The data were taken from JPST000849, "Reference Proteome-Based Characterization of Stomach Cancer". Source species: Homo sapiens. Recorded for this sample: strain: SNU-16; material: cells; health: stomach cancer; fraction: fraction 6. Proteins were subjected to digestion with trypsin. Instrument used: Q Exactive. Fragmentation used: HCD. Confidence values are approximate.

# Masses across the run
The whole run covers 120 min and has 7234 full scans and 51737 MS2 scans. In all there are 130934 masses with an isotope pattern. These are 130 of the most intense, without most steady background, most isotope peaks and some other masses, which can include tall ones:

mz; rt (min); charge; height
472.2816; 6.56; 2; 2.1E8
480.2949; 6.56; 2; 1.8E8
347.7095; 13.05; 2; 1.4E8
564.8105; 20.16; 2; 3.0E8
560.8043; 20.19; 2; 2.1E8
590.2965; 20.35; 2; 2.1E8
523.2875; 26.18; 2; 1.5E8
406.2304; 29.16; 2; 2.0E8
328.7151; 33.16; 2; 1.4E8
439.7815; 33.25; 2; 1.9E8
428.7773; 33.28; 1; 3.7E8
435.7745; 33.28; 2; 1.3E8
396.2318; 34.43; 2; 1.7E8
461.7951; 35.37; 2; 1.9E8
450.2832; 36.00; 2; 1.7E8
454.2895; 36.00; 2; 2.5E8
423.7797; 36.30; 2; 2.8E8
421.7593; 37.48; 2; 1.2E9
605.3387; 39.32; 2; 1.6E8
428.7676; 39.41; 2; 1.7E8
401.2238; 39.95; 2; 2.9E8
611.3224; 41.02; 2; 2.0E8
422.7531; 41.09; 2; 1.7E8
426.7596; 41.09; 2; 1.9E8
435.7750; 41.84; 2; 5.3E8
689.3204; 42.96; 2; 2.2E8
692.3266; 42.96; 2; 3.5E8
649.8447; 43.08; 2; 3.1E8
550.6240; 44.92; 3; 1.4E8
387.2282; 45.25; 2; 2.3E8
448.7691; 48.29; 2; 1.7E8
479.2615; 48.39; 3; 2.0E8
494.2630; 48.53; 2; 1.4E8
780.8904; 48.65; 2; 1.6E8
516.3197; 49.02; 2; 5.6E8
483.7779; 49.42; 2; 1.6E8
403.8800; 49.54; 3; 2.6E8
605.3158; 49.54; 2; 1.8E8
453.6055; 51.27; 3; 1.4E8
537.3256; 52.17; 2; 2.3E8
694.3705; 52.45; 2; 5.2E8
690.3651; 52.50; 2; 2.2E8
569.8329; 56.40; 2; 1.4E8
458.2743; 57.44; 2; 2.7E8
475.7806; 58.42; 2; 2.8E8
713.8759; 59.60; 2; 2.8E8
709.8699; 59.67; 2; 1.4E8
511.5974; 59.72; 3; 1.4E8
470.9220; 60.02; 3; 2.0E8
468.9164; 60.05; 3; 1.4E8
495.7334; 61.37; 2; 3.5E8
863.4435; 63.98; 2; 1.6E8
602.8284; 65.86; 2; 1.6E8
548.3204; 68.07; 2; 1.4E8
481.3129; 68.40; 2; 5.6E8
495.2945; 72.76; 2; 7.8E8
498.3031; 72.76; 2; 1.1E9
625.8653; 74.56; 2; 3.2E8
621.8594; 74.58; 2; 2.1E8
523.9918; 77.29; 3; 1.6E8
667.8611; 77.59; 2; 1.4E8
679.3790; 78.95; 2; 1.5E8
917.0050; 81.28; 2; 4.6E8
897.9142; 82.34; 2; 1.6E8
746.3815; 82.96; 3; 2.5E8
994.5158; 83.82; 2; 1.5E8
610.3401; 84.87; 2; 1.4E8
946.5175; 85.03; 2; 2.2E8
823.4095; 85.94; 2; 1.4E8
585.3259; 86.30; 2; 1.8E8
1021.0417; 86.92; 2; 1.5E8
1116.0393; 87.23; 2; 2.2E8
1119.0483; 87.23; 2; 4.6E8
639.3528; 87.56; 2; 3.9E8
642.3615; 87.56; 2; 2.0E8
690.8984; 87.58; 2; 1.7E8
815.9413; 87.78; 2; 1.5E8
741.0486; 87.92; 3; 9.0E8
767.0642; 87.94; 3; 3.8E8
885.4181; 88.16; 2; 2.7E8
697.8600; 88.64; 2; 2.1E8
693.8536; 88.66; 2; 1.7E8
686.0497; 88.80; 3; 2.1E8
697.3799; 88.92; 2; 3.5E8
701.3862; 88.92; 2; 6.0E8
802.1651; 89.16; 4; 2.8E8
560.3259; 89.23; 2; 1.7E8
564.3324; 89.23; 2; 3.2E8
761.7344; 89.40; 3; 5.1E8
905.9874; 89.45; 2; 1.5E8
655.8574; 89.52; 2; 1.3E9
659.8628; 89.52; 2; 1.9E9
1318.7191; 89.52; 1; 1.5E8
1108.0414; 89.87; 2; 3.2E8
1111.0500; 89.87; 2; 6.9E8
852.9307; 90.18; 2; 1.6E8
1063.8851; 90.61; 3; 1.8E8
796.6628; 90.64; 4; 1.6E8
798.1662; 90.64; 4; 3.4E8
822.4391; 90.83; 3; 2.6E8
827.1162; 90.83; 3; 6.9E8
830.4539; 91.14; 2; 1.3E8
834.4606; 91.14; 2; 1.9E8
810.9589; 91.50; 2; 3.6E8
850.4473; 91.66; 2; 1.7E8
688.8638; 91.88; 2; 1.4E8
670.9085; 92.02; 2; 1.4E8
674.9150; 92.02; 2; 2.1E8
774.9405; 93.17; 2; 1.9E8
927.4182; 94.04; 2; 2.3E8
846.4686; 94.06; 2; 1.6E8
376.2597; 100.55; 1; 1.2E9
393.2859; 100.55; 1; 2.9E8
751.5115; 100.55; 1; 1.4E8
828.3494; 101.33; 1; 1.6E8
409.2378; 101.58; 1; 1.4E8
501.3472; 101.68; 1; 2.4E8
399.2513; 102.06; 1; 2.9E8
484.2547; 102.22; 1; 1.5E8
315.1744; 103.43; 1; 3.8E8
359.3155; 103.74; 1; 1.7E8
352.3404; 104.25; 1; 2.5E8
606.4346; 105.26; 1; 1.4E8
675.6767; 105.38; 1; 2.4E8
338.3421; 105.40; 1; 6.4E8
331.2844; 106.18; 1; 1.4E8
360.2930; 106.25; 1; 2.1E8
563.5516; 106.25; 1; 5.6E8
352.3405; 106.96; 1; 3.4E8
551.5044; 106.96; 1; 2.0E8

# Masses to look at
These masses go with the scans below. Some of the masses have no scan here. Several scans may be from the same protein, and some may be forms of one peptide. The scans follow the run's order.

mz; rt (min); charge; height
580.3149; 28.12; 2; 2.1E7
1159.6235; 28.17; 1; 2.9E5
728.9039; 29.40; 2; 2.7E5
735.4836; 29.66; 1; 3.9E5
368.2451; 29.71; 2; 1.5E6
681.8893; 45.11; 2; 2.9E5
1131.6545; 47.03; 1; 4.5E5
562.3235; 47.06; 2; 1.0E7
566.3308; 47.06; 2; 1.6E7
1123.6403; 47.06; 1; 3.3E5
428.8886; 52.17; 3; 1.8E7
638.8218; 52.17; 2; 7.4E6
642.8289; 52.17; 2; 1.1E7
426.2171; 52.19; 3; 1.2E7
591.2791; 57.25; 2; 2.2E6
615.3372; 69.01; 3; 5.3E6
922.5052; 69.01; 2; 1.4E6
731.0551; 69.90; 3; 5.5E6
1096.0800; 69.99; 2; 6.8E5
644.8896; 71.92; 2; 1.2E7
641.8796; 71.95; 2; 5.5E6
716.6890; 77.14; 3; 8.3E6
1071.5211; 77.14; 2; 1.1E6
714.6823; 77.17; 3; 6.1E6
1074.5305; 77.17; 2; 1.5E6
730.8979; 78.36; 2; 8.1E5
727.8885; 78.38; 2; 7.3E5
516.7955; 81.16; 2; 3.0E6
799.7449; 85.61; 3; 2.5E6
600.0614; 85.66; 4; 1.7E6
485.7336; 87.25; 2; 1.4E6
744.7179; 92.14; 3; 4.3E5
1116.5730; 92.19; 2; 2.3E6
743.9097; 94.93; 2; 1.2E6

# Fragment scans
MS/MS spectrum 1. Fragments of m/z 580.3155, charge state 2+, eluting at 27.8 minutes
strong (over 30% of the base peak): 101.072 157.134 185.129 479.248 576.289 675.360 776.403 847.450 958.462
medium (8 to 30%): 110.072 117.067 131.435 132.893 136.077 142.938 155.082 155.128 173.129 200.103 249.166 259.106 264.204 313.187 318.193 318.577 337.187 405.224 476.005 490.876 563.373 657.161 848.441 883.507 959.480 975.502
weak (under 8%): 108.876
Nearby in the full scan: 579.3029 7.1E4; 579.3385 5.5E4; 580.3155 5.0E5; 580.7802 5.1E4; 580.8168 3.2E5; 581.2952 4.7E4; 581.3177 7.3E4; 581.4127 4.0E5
Shortlist:
- ALQATVGNSYK[+8.0142] (high)
From: Lysosome-associated membrane glycoprotein 1 (LAMP1, P11279)
Ions assigned: 155.128: y1 | 318.193: y2 | 405.224: y3 | 576.289: y5 | 675.360: y6 | 776.403: y7 | 847.450: y8 | 975.502: y9 | 185.129: b2 | 313.187: b3 | 958.462: y9-NH3 | 479.248: y9-H2O++ | 157.134: a2 | 200.103: int QA | 259.106: int GNS | 101.072: imm. Q | 136.077: imm. Y

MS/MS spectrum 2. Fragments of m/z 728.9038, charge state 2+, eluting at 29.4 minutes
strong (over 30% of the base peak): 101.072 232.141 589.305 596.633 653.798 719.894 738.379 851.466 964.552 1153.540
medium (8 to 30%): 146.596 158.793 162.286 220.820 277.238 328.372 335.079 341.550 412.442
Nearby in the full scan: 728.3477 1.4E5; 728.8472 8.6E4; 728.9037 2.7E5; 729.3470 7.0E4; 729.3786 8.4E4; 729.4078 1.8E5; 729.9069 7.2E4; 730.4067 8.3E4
Shortlist:
- QVQHILASASPSGR[+6.0201] (low)
From: Protein transport protein Sec31A (SEC31A, O94979), if the peptide is right
Ions assigned: 738.379: y8 | 851.466: y9 | 964.552: y10 | 589.305: b5-NH3 | 101.072: a1 | 719.894: parent-H2O++

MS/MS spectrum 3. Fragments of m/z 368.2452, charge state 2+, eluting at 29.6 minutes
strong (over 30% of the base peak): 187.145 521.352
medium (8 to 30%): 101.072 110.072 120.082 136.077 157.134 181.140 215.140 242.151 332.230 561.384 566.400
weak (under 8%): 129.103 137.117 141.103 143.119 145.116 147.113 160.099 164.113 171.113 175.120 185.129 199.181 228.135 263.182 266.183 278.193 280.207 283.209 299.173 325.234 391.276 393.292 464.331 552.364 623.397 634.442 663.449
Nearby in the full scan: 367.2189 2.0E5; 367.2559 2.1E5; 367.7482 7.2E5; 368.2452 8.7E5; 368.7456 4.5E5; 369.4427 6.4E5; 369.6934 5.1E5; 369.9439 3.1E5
Shortlist:
- TLGAIVR[+6.0201] (high)
From: Peroxisomal multifunctional enzyme type 2 (HSD17B4, P51659)
Ions assigned: 181.140: y1 | 280.207: y2 | 393.292: y3 | 464.331: y4 | 521.352: y5 | 634.442: y6 | 215.140: b2 | 164.113: y1-NH3 | 263.182: y2-NH3 | 187.145: a2 | 143.119: int LG-CO | 157.134: int AI-CO | 171.113: int LG | 185.129: int AI | 242.151: int LGA

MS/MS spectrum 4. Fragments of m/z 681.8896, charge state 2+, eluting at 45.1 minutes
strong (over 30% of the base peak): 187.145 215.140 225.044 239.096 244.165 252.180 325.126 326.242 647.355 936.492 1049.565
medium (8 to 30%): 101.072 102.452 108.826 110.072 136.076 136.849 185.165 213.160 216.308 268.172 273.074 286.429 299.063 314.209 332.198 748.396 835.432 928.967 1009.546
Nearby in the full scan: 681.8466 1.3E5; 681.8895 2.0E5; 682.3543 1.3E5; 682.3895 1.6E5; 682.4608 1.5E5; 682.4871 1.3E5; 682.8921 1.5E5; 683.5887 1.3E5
Shortlist:
- TLVITSTPASPNR[+6.0201] (high)
From: Guanine nucleotide exchange factor for Rab-3A (RAB3IL1, Q8TBN0)
Ions assigned: 647.355: y6 | 748.396: y7 | 835.432: y8 | 936.492: y9 | 1049.565: y10 | 215.140: b2 | 314.209: b3 | 187.145: a2 | 185.165: int LV-CO | 213.160: int LV | 326.242: int LVI

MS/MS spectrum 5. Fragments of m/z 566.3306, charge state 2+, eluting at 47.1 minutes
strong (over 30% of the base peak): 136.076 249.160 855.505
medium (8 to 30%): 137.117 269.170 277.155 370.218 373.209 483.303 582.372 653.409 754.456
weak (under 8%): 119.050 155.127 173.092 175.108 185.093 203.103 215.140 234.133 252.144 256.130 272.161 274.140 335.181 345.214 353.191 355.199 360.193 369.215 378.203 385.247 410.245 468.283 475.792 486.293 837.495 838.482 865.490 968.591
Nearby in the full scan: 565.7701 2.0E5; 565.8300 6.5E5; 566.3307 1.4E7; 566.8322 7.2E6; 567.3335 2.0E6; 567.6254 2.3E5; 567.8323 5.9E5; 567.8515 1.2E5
Shortlist:
- YLTTAVITNK[+8.0142] (high)
From: Eukaryotic translation initiation factor 3 subunit E (EIF3E, P60228)
Ions assigned: 155.127: y1 | 269.170: y2 | 370.218: y3 | 483.303: y4 | 582.372: y5 | 653.409: y6 | 754.456: y7 | 855.505: y8 | 968.591: y9 | 277.155: b2 | 378.203: b3 | 137.117: y1-H2O | 252.144: y2-NH3 | 353.191: y3-NH3 | 369.215: y7-NH3++ | 837.495: y8-H2O | 838.482: y8-NH3 | 475.792: y9-H2O++ | 360.193: b3-H2O | 249.160: a2 | 173.092: int TA | 175.108: int TT-CO | 185.093: int TT-H2O | 203.103: int TT | 215.140: int LT | 256.130: int TTA-H2O | 272.161: int TAV | 274.140: int TTA | 373.209: int TTAV | 385.247: int TAVI | 136.076: imm. Y

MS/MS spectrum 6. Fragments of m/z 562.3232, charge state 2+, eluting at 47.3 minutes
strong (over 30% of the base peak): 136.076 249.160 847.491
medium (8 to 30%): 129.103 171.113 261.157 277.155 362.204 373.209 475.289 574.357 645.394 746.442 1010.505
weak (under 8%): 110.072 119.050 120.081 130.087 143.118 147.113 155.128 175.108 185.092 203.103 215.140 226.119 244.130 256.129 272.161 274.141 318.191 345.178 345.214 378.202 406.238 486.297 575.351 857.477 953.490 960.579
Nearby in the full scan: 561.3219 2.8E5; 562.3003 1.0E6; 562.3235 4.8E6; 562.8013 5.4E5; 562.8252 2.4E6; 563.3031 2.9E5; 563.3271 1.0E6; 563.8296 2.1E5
Against scan 5, this peptide measures about 8.01 Da lighter. Shared peaks include that scan's b2 and b3. Moved by the same mass: that scan's y1 to 147.113, y2 to 261.157, y3 to 362.204, y4 to 475.289, y5 to 574.357.
Shortlist:
- YLTTAVITNK (high)
From: Eukaryotic translation initiation factor 3 subunit E (EIF3E, P60228)
Ions assigned: 147.113: y1 | 261.157: y2 | 362.204: y3 | 475.289: y4 | 574.357: y5 | 645.394: y6 | 746.442: y7 | 847.491: y8 | 960.579: y9 | 277.155: b2 | 378.202: b3 | 129.103: y1-H2O | 130.087: y1-NH3 | 244.130: y2-NH3 | 345.178: y3-NH3 | 249.160: a2 | 143.118: int AV-CO | 171.113: int AV | 175.108: int TT-CO | 185.092: int TT-H2O | 203.103: int TT | 215.140: int LT | 256.129: int TTA-H2O | 272.161: int TAV | 274.141: int TTA | 373.209: int TTAV | 136.076: imm. Y

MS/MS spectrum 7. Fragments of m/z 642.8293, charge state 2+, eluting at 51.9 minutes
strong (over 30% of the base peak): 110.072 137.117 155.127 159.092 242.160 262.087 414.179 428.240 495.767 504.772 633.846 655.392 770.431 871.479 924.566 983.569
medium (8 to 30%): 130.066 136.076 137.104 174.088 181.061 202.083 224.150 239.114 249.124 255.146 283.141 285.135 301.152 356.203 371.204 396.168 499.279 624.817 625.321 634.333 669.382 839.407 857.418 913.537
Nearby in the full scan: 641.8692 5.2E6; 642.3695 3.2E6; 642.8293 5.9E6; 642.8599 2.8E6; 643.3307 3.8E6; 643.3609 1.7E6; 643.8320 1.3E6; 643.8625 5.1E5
Shortlist:
- EFHTTGLAWSK[+8.0142] (high)
From: Adenylyl cyclase-associated protein 1 (CAP1, Q01518)
Ions assigned: 155.127: y1 | 242.160: y2 | 428.240: y3 | 499.279: y4 | 669.382: y6 | 770.431: y7 | 871.479: y8 | 504.772: y9++ | 414.179: b3 | 857.418: b8 | 137.117: y1-H2O | 224.150: y2-H2O | 495.767: y9-H2O++ | 396.168: b3-H2O | 839.407: b8-H2O | 249.124: a2 | 239.114: int HT | 285.135: int FH | 110.072: imm. H | 159.092: imm. W

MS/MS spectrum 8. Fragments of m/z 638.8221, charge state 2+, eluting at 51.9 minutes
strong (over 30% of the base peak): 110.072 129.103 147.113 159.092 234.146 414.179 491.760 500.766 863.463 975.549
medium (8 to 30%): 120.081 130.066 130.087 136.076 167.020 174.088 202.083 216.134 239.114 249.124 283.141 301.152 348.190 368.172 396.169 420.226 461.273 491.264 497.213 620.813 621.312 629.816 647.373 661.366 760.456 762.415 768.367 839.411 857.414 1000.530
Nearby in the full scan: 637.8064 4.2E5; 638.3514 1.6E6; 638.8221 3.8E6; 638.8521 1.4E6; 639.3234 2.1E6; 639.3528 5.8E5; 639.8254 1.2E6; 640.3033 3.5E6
Relative to scan 7, the neutral mass is about 8.01 Da lighter. Shared peaks include scan 7's b3 and b8. Shifted by that mass: that scan's y1 to 147.113, y2 to 234.146, y3 to 420.226, y4 to 491.264, y6 to 661.366.
Shortlist:
- EFHTTGLAWSK (high)
From: Adenylyl cyclase-associated protein 1 (CAP1, Q01518)
Ions assigned: 147.113: y1 | 234.146: y2 | 420.226: y3 | 491.264: y4 | 661.366: y6 | 762.415: y7 | 863.463: y8 | 1000.530: y9 | 500.766: y9++ | 414.179: b3 | 857.414: b8 | 129.103: y1-H2O | 130.087: y1-NH3 | 216.134: y2-H2O | 491.760: y9-H2O++ | 396.169: b3-H2O | 497.213: b4-H2O | 768.367: b7-H2O | 839.411: b8-H2O | 249.124: a2 | 629.816: parent-H2O++ | 239.114: int HT | 110.072: imm. H | 120.081: imm. F | 159.092: imm. W
Probably mixed in: NSVSQISVLSGGK, 2+, precursor 638.35. Ions: 202.083: b2 | 301.152: b3 | 348.190: y4 | 461.273: y5 | 647.373: y7 | 760.456: y8 | 975.549: y10

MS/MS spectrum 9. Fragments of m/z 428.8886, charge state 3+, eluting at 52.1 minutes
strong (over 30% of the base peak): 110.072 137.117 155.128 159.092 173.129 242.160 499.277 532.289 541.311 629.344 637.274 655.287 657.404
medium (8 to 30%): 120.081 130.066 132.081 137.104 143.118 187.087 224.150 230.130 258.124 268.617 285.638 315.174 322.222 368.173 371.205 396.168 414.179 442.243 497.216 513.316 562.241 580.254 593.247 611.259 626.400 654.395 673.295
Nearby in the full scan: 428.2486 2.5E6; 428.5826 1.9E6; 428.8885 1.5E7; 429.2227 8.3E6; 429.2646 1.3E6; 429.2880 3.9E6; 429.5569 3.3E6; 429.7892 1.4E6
The same neutral mass as scan 7, at another charge and at about the same time. Shared peaks include that scan's b3, y1, y2 and y4.
Shortlist:
- EFHTTGLAWSK[+8.0142] (high)
From: Adenylyl cyclase-associated protein 1 (CAP1, Q01518)
Ions assigned: 155.128: y1 | 242.160: y2 | 499.277: y4 | 414.179: b3 | 673.295: b6 | 137.117: y1-H2O | 224.150: y2-H2O | 396.168: b3-H2O | 497.216: b4-H2O | 655.287: b6-H2O | 230.130: int AW-CO | 258.124: int AW | 110.072: imm. H | 120.081: imm. F | 159.092: imm. W

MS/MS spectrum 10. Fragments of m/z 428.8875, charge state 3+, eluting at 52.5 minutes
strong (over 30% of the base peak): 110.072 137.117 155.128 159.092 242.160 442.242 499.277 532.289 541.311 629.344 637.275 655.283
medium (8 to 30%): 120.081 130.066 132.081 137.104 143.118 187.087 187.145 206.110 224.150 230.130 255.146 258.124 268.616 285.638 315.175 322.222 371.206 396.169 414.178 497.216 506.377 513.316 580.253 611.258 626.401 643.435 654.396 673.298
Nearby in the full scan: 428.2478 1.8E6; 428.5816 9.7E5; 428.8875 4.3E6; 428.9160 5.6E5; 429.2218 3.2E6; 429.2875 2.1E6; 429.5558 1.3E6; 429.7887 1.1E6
The same precursor as scan 9 and at about the same time. Recurring here: that scan's b3, b6, y1, y2 and y4.
Shortlist:
- EFHTTGLAWSK[+8.0142] (high)
From: Adenylyl cyclase-associated protein 1 (CAP1, Q01518)
Ions assigned: 155.128: y1 | 242.160: y2 | 499.277: y4 | 414.178: b3 | 673.298: b6 | 137.117: y1-H2O | 224.150: y2-H2O | 206.110: y3-NH3++ | 396.169: b3-H2O | 497.216: b4-H2O | 655.283: b6-H2O | 230.130: int AW-CO | 258.124: int AW | 110.072: imm. H | 120.081: imm. F | 159.092: imm. W

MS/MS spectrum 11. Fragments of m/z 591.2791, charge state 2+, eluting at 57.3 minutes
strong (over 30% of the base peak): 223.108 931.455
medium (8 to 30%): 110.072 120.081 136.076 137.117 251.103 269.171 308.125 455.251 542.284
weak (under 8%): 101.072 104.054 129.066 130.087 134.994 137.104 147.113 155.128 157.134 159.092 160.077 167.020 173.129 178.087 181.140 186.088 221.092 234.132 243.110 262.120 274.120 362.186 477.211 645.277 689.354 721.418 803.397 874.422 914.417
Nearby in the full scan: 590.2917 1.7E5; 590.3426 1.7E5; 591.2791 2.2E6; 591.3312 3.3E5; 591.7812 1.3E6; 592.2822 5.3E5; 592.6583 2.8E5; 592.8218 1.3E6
Shortlist:
- SYGANFSWNK[+8.0142] (high)
From: NADH dehydrogenase [ubiquinone] iron-sulfur protein 4, mitochondrial (NDUFS4, O43181)
Ions assigned: 155.128: y1 | 269.171: y2 | 455.251: y3 | 542.284: y4 | 689.354: y5 | 803.397: y6 | 931.455: y8 | 251.103: b2 | 308.125: b3 | 137.117: y1-H2O | 223.108: a2 | 101.072: int GA-CO | 129.066: int GA | 186.088: int AN | 221.092: int YG | 243.110: int GAN | 262.120: int NF | 274.120: int SW | 120.081: imm. F | 136.076: imm. Y | 159.092: imm. W

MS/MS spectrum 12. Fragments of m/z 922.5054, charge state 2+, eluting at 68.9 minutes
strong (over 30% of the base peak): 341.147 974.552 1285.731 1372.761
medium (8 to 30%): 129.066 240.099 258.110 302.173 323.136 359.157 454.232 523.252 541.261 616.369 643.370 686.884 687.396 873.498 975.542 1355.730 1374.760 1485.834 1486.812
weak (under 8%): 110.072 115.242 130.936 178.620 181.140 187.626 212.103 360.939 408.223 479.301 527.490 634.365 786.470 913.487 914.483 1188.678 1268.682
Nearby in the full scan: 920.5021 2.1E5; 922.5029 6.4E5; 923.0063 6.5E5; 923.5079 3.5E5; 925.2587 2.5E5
Shortlist:
- EQTLSPTITSGLHNIAR[+6.0201] (high)
From: Protein transport protein Sec31A (SEC31A, O94979)
Ions assigned: 181.140: y1 | 479.301: y4 | 616.369: y5 | 786.470: y7 | 873.498: y8 | 974.552: y9 | 1188.678: y11 | 1285.731: y12 | 643.370: y12++ | 1372.761: y13 | 686.884: y13++ | 1485.834: y14 | 258.110: b2 | 359.157: b3 | 634.365: y12-H2O++ | 1355.730: y13-NH3 | 240.099: b2-H2O | 341.147: b3-H2O | 454.232: b4-H2O | 541.261: b5-H2O | 913.487: parent-H2O++ | 302.173: int TLS | 110.072: imm. H

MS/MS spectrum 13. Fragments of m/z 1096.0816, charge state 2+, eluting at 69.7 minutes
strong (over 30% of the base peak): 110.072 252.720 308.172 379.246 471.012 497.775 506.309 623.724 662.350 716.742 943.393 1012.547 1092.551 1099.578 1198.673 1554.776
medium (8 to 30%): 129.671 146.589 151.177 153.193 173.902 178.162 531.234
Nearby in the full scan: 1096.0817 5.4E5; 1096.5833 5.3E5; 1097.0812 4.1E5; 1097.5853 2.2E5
Shortlist:
- LGHVVMGNNAVSPYQQVIEK[+8.0142] (fairly high)
From: Eukaryotic translation initiation factor 3 subunit E (EIF3E, P60228)
Ions assigned: 1012.547: y8 | 1099.578: y9 | 1198.673: y10 | 1554.776: y14 | 308.172: b3 | 506.309: b5 | 1092.551: b11 | 379.246: y3-H2O | 110.072: imm. H

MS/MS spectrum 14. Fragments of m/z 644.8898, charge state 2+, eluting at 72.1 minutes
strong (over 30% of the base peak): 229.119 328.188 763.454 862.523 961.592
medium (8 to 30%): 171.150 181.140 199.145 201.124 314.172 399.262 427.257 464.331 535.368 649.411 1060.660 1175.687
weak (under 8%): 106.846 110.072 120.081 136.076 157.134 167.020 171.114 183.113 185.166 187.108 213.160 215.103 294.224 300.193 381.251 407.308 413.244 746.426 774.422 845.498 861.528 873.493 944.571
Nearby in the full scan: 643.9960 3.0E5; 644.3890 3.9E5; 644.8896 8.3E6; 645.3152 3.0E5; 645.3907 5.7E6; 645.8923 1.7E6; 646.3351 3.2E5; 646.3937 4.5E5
Shortlist:
- IDVVVNNAGILR[+6.0201] (high)
From: Peroxisomal multifunctional enzyme type 2 (HSD17B4, P51659)
Ions assigned: 181.140: y1 | 294.224: y2 | 407.308: y3 | 464.331: y4 | 535.368: y5 | 649.411: y6 | 763.454: y7 | 862.523: y8 | 961.592: y9 | 1060.660: y10 | 1175.687: y11 | 229.119: b2 | 328.188: b3 | 427.257: b4 | 746.426: y7-NH3 | 845.498: y8-NH3 | 944.571: y9-NH3 | 201.124: a2 | 300.193: a3 | 399.262: a4 | 171.114: int GI | 171.150: int VV-CO | 187.108: int DV-CO | 199.145: int VV | 215.103: int DV | 314.172: int DVV | 413.244: int DVVV

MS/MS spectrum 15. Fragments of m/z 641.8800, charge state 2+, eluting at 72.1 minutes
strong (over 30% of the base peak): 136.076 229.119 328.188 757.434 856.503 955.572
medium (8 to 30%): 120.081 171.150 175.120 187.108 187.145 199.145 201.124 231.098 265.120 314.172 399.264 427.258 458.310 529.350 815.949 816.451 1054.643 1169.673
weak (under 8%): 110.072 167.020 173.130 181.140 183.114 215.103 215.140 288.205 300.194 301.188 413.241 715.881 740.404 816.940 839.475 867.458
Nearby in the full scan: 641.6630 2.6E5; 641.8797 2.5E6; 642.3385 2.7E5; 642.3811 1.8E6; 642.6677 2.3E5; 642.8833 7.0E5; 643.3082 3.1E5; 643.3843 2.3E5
Against scan 14, this peptide measures about 6.02 Da lighter. Recurring here: scan 14's b2, b3 and b4. Shifted by that mass: scan 14's y1 to 175.120, y2 to 288.205, y4 to 458.310, y5 to 529.350, y7 to 757.434.
Shortlist:
- IDVVVNNAGILR (high)
From: Peroxisomal multifunctional enzyme type 2 (HSD17B4, P51659)
Ions assigned: 175.120: y1 | 288.205: y2 | 458.310: y4 | 529.350: y5 | 757.434: y7 | 856.503: y8 | 955.572: y9 | 1054.643: y10 | 1169.673: y11 | 229.119: b2 | 328.188: b3 | 427.258: b4 | 740.404: y7-NH3 | 839.475: y8-NH3 | 201.124: a2 | 300.194: a3 | 399.264: a4 | 171.150: int VV-CO | 187.108: int DV-CO | 199.145: int VV | 215.103: int DV | 314.172: int DVV | 413.241: int DVVV

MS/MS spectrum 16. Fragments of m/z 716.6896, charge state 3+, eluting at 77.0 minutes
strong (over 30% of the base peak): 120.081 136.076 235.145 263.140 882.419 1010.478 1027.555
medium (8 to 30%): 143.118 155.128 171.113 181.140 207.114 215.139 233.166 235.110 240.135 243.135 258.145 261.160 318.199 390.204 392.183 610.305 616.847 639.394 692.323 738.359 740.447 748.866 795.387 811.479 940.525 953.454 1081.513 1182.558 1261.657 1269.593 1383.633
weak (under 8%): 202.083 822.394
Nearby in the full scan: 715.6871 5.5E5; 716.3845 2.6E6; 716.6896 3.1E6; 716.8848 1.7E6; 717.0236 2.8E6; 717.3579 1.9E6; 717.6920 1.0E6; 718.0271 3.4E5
Shortlist:
- YVELFLNSTAGASGGAYEHR[+6.0201] (high)
From: Heterogeneous nuclear ribonucleoprotein H (HNRNPH1, P31943)
Ions assigned: 181.140: y1 | 318.199: y2 | 610.305: y4 | 738.359: y6 | 795.387: y7 | 882.419: y8 | 953.454: y9 | 1010.478: y10 | 1081.513: y11 | 1182.558: y12 | 1269.593: y13 | 1383.633: y14 | 692.323: y14++ | 748.866: y15++ | 822.394: y16++ | 263.140: b2 | 392.183: b3 | 235.145: a2 | 202.083: int NS | 207.114: int AY-CO | 215.139: int EL-CO | 233.166: int LF-CO | 235.110: int AY | 243.135: int EL | 261.160: int LF | 390.204: int ELF | 120.081: imm. F | 136.076: imm. Y

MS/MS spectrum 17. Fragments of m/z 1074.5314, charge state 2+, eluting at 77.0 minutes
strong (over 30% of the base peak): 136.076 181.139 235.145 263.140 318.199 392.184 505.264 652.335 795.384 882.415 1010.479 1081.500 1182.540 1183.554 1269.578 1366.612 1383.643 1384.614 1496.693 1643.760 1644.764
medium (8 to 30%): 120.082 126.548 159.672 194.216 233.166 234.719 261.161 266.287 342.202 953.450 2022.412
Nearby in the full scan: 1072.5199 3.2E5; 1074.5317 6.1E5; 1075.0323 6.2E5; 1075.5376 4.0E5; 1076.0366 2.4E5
The same neutral mass as scan 16, in a different charge state and at about the same time. Recurring here: scan 16's y7, y8, y9, y10, y11, y12, y13 and y14.
Shortlist:
- YVELFLNSTAGASGGAYEHR[+6.0201] (high)
From: Heterogeneous nuclear ribonucleoprotein H (HNRNPH1, P31943)
Ions assigned: 181.139: y1 | 318.199: y2 | 795.384: y7 | 882.415: y8 | 953.450: y9 | 1010.479: y10 | 1081.500: y11 | 1182.540: y12 | 1269.578: y13 | 1383.643: y14 | 1496.693: y15 | 1643.760: y16 | 263.140: b2 | 392.184: b3 | 505.264: b4 | 652.335: b5 | 1366.612: y14-NH3 | 235.145: a2 | 233.166: int LF-CO | 261.161: int LF | 342.202: int VEL | 120.082: imm. F | 136.076: imm. Y

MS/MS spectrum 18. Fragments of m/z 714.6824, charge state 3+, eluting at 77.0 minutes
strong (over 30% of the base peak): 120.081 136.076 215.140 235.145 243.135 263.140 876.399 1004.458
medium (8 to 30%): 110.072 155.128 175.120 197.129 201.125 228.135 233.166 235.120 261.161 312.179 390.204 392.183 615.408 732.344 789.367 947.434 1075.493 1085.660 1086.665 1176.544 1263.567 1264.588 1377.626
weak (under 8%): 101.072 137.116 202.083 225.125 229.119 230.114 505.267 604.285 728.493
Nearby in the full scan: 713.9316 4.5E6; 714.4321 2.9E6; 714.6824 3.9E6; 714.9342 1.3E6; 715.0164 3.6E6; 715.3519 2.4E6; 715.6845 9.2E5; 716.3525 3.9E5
Relative to scan 16, this peptide measures about 6.02 Da lighter. Recurring here: scan 16's b2 and b3. Shifted by that mass: scan 16's y1 to 175.120, y2 to 312.179, y4 to 604.285, y6 to 732.344, y7 to 789.367.
Shortlist:
- YVELFLNSTAGASGGAYEHR (high)
From: Heterogeneous nuclear ribonucleoprotein H (HNRNPH1, P31943)
Ions assigned: 175.120: y1 | 312.179: y2 | 604.285: y4 | 732.344: y6 | 789.367: y7 | 876.399: y8 | 947.434: y9 | 1004.458: y10 | 1075.493: y11 | 1176.544: y12 | 1263.567: y13 | 1377.626: y14 | 263.140: b2 | 392.183: b3 | 505.267: b4 | 235.145: a2 | 201.125: int VE-CO | 202.083: int NS | 215.140: int EL-CO | 225.125: int EL-H2O | 228.135: int LN | 229.119: int VE | 230.114: int TAG | 233.166: int LF-CO | 243.135: int EL | 261.161: int LF | 390.204: int ELF | 110.072: imm. H | 120.081: imm. F | 136.076: imm. Y

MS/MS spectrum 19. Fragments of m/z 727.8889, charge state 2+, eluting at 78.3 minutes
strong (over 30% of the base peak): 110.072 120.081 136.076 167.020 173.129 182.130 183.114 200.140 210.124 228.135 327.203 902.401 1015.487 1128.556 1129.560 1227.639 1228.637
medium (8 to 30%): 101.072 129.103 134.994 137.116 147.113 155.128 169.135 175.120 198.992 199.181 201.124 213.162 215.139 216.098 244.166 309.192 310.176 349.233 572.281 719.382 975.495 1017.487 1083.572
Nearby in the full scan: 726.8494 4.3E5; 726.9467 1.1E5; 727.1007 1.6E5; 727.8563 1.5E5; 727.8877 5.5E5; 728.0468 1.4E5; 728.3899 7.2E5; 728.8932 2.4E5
Shortlist:
- QVVILSQDSFYR (high)
From: Uridine-cytidine kinase 2 (UCK2, Q9BZX2)
Ions assigned: 175.120: y1 | 572.281: y4 | 902.401: y7 | 1015.487: y8 | 1227.639: y10 | 228.135: b2 | 327.203: b3 | 210.124: b2-H2O | 309.192: b3-H2O | 310.176: b3-NH3 | 101.072: a1 | 200.140: a2 | 173.129: int LS-CO | 183.114: int LS-H2O | 201.124: int LS | 213.162: int VI | 216.098: int SQ | 120.081: imm. F | 136.076: imm. Y | 1228.637: y10 iso1

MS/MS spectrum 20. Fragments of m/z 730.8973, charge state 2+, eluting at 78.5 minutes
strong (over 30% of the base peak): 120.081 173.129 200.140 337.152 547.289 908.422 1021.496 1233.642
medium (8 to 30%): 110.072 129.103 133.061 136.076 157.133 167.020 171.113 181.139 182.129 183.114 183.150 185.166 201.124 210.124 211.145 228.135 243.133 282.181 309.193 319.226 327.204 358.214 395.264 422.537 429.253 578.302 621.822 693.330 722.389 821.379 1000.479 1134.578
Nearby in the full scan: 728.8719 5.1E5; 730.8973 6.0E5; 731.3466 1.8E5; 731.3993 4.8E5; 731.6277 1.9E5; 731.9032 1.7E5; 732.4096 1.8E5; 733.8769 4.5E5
Relative to scan 19, the neutral mass is about 6.02 Da heavier. Shared peaks include that scan's b2 and b3. Moved by the same mass: that scan's y1 to 181.139, y4 to 578.302, y7 to 908.422, y8 to 1021.496, y10 to 1233.642.
Shortlist:
- QVVILSQDSFYR[+6.0201] (high)
From: Uridine-cytidine kinase 2 (UCK2, Q9BZX2)
Ions assigned: 181.139: y1 | 578.302: y4 | 693.330: y5 | 821.379: y6 | 908.422: y7 | 1021.496: y8 | 1134.578: y9 | 1233.642: y10 | 228.135: b2 | 327.204: b3 | 210.124: b2-H2O | 309.193: b3-H2O | 200.140: a2 | 722.389: parent-NH3++ | 173.129: int LS-CO | 183.114: int LS-H2O | 201.124: int LS | 120.081: imm. F | 136.076: imm. Y

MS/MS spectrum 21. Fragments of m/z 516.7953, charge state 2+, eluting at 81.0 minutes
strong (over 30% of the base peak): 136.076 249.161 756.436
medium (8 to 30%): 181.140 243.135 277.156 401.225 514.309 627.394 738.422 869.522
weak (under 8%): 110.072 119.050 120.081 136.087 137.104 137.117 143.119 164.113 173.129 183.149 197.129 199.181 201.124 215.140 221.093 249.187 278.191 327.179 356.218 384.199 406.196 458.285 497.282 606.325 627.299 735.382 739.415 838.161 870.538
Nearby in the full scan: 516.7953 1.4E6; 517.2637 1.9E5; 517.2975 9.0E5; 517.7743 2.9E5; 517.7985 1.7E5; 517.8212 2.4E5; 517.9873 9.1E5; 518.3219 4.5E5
Shortlist:
- YLELLGYR[+6.0201] (high)
From: Protein transport protein Sec31A (SEC31A, O94979)
Ions assigned: 181.140: y1 | 401.225: y3 | 514.309: y4 | 627.394: y5 | 756.436: y6 | 869.522: y7 | 277.156: b2 | 406.196: b3 | 164.113: y1-NH3 | 327.179: y2-NH3 | 384.199: y3-NH3 | 497.282: y4-NH3 | 738.422: y6-H2O | 739.415: y6-NH3 | 249.161: a2 | 215.140: int LE-CO | 221.093: int GY | 243.135: int LE | 356.218: int LEL | 136.076: imm. Y

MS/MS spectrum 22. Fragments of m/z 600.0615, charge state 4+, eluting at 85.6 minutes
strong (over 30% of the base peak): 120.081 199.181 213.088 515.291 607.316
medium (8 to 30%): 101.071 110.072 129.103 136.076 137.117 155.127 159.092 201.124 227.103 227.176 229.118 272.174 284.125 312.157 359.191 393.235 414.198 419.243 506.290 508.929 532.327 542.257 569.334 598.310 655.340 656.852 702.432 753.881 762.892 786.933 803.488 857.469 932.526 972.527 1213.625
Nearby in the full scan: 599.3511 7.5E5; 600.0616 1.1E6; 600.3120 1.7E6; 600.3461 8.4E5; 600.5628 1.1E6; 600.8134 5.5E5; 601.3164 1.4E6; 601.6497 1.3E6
Shortlist:
- GGAEVQIFAPDVPQMHVIDHTK[+8.0142] (fairly high)
From: Glutamine amidotransferase-like class 1 domain-containing protein 3, mitochondrial (GATD3, P0DPI2)
Ions assigned: 155.127: y1 | 393.235: y3 | 857.469: y7 | 1213.625: y10 | 607.316: y10++ | 656.852: y11++ | 762.892: y13++ | 508.929: y13+++ | 414.198: b5 | 542.257: b6 | 655.340: b7 | 137.117: y1-H2O | 598.310: y10-H2O++ | 753.881: y13-H2O++ | 201.124: int EV-CO | 213.088: int PD | 229.118: int EV | 284.125: int APD | 312.157: int PDV | 101.071: imm. Q | 110.072: imm. H | 120.081: imm. F

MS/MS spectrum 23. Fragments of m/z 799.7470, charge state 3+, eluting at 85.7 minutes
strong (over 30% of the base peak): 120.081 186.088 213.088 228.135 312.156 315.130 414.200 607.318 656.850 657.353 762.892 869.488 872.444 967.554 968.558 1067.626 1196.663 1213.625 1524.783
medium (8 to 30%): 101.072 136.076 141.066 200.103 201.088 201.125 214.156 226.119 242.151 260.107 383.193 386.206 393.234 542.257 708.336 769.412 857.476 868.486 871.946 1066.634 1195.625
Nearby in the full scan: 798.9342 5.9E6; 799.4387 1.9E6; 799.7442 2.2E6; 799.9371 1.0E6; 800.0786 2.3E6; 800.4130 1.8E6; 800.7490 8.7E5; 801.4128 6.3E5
The same neutral mass as scan 22, at another charge and at about the same time. Shared peaks include that scan's b5, b6, y3, y7, y10, y10++, y11++ and y13++.
Shortlist:
- GGAEVQIFAPDVPQMHVIDHTK[+8.0142] (fairly high)
From: Glutamine amidotransferase-like class 1 domain-containing protein 3, mitochondrial (GATD3, P0DPI2)
Ions assigned: 393.234: y3 | 857.476: y7 | 1213.625: y10 | 607.318: y10++ | 656.850: y11++ | 1524.783: y13 | 762.892: y13++ | 871.946: y15++ | 186.088: b3 | 315.130: b4 | 414.200: b5 | 542.257: b6 | 1195.625: y10-H2O | 386.206: a5 | 201.088: int AE | 213.088: int PD | 214.156: int QI-CO | 226.119: int PQ | 228.135: int VQ | 242.151: int QI | 260.107: int QM | 312.156: int PDV | 383.193: int APDV | 101.072: imm. Q | 120.081: imm. F | 657.353: y11++ iso1 | 872.444: y15++ iso1

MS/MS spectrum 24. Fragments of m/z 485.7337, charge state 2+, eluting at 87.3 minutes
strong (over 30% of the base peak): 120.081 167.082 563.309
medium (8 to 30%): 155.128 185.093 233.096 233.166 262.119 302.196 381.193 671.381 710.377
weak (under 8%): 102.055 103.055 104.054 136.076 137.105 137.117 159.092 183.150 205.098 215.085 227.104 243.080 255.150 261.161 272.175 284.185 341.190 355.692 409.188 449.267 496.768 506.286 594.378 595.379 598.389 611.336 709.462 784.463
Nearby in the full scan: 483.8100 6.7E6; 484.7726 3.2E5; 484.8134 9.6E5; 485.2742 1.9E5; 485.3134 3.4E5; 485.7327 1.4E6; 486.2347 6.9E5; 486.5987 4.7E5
Shortlist:
- EMFGGFFK[+8.0142] (high)
From: Sorting nexin-5 (SNX5, Q9Y5X3)
Ions assigned: 155.128: y1 | 302.196: y2 | 449.267: y3 | 506.286: y4 | 563.309: y5 | 710.377: y6 | 355.692: y6++ | 137.117: y1-H2O | 284.185: y2-H2O | 243.080: b2-H2O | 102.055: a1 | 233.096: a2 | 205.098: int FG | 262.119: int FGG | 409.188: int FGGF | 104.054: imm. M | 120.081: imm. F

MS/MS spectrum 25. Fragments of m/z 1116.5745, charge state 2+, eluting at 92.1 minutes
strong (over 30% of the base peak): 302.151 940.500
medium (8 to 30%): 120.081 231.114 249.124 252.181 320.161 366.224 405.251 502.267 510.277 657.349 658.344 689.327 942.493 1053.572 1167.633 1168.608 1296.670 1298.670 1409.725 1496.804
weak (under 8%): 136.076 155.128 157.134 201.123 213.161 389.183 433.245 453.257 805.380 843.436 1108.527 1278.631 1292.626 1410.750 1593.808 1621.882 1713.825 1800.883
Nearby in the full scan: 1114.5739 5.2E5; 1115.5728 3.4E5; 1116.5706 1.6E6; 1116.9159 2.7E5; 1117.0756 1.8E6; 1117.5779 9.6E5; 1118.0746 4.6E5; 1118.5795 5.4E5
Shortlist:
- FTALSSESIENLPSVFGSNPK[+8.0142] (high)
From: Golgi-specific brefeldin A-resistance guanine nucleotide exchange factor 1 (GBF1, Q92538)
Ions assigned: 155.128: y1 | 252.181: y2 | 366.224: y3 | 453.257: y4 | 510.277: y5 | 657.349: y6 | 843.436: y8 | 940.500: y9 | 1053.572: y10 | 1167.633: y11 | 1296.670: y12 | 1496.804: y14 | 249.124: b2 | 320.161: b3 | 433.245: b4 | 1292.626: b12 | 231.114: b2-H2O | 302.151: b3-H2O | 502.267: b5-H2O | 805.380: b8-H2O | 405.251: a4 | 201.123: int LS | 120.081: imm. F

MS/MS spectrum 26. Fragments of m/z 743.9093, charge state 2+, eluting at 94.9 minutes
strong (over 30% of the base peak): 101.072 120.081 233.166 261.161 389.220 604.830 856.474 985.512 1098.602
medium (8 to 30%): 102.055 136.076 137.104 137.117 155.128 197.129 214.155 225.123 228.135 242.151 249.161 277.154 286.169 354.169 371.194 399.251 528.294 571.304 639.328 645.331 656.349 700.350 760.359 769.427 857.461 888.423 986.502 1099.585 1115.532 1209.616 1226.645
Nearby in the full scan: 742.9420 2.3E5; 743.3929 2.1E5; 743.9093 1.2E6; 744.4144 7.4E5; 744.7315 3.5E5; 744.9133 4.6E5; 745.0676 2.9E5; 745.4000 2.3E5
Shortlist:
- FLQLESLQELMK[+8.0142] (high)
From: Golgi-specific brefeldin A-resistance guanine nucleotide exchange factor 1 (GBF1, Q92538)
Ions assigned: 155.128: y1 | 286.169: y2 | 399.251: y3 | 528.294: y4 | 656.349: y5 | 769.427: y6 | 856.474: y7 | 985.512: y8 | 1098.602: y9 | 1226.645: y10 | 261.161: b2 | 389.220: b3 | 137.117: y1-H2O | 639.328: y5-NH3 | 1209.616: y10-NH3 | 604.830: y10-H2O++ | 233.166: a2 | 214.155: int LQ-CO | 242.151: int LQ | 371.194: int QLE | 101.072: imm. Q | 102.055: imm. E | 120.081: imm. F

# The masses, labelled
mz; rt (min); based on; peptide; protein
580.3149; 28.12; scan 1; ALQATVGNSYK[+8.0142]; LAMP1
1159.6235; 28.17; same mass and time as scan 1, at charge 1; ALQATVGNSYK[+8.0142]; LAMP1
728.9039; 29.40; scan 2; QVQHILASASPSGR[+6.0201] (uncertain); SEC31A, if the peptide is right
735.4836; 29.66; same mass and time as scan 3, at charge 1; TLGAIVR[+6.0201]; HSD17B4
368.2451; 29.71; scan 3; TLGAIVR[+6.0201]; HSD17B4
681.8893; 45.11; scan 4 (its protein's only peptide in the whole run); TLVITSTPASPNR[+6.0201]; RAB3IL1 (rests on one peptide)
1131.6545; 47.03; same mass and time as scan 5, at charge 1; YLTTAVITNK[+8.0142]; EIF3E
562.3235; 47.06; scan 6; YLTTAVITNK; EIF3E
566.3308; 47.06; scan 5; YLTTAVITNK[+8.0142]; EIF3E
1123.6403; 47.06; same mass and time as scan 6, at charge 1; YLTTAVITNK; EIF3E
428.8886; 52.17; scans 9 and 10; EFHTTGLAWSK[+8.0142]; CAP1
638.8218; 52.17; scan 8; EFHTTGLAWSK; CAP1
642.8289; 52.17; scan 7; EFHTTGLAWSK[+8.0142]; CAP1
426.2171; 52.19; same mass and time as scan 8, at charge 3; EFHTTGLAWSK; CAP1
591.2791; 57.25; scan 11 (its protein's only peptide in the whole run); SYGANFSWNK[+8.0142]; NDUFS4 (rests on one peptide)
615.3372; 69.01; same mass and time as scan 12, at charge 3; EQTLSPTITSGLHNIAR[+6.0201]; SEC31A
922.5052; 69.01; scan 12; EQTLSPTITSGLHNIAR[+6.0201]; SEC31A
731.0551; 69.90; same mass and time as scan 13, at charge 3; LGHVVMGNNAVSPYQQVIEK[+8.0142]; EIF3E
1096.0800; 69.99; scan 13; LGHVVMGNNAVSPYQQVIEK[+8.0142]; EIF3E
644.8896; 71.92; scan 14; IDVVVNNAGILR[+6.0201]; HSD17B4
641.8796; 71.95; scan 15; IDVVVNNAGILR; HSD17B4
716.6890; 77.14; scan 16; YVELFLNSTAGASGGAYEHR[+6.0201]; HNRNPH1
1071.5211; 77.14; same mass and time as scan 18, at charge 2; YVELFLNSTAGASGGAYEHR; HNRNPH1
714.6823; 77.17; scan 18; YVELFLNSTAGASGGAYEHR; HNRNPH1
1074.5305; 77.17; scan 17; YVELFLNSTAGASGGAYEHR[+6.0201]; HNRNPH1
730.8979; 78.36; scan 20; QVVILSQDSFYR[+6.0201]; UCK2
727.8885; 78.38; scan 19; QVVILSQDSFYR; UCK2
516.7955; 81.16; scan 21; YLELLGYR[+6.0201]; SEC31A
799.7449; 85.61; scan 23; GGAEVQIFAPDVPQMHVIDHTK[+8.0142]; GATD3
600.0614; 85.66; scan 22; GGAEVQIFAPDVPQMHVIDHTK[+8.0142]; GATD3
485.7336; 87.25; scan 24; EMFGGFFK[+8.0142]; SNX5
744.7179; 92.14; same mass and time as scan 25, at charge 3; FTALSSESIENLPSVFGSNPK[+8.0142]; GBF1
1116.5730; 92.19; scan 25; FTALSSESIENLPSVFGSNPK[+8.0142]; GBF1
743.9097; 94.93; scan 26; FLQLESLQELMK[+8.0142]; GBF1

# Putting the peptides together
- Scans 3, 14 and 15: 2 peptides of Peroxisomal multifunctional enzyme type 2 (HSD17B4, P51659). These scans cover residues 93-104 and 252-258 of its 736 residues.
- Scans 5, 6 and 13: 2 peptides of Eukaryotic translation initiation factor 3 subunit E (EIF3E, P60228). These scans cover residues 256-265 and 388-407 of its 445 residues.
- Scans 12 and 21: 2 peptides of Protein transport protein Sec31A (SEC31A, O94979). These scans cover residues 489-496 and 1159-1175 of its 1220 residues. Scan 2 may belong here too.
- Scans 25 and 26: 2 peptides of Golgi-specific brefeldin A-resistance guanine nucleotide exchange factor 1 (GBF1, Q92538). These scans cover residues 985-1005 and 1126-1137 of its 1860 residues.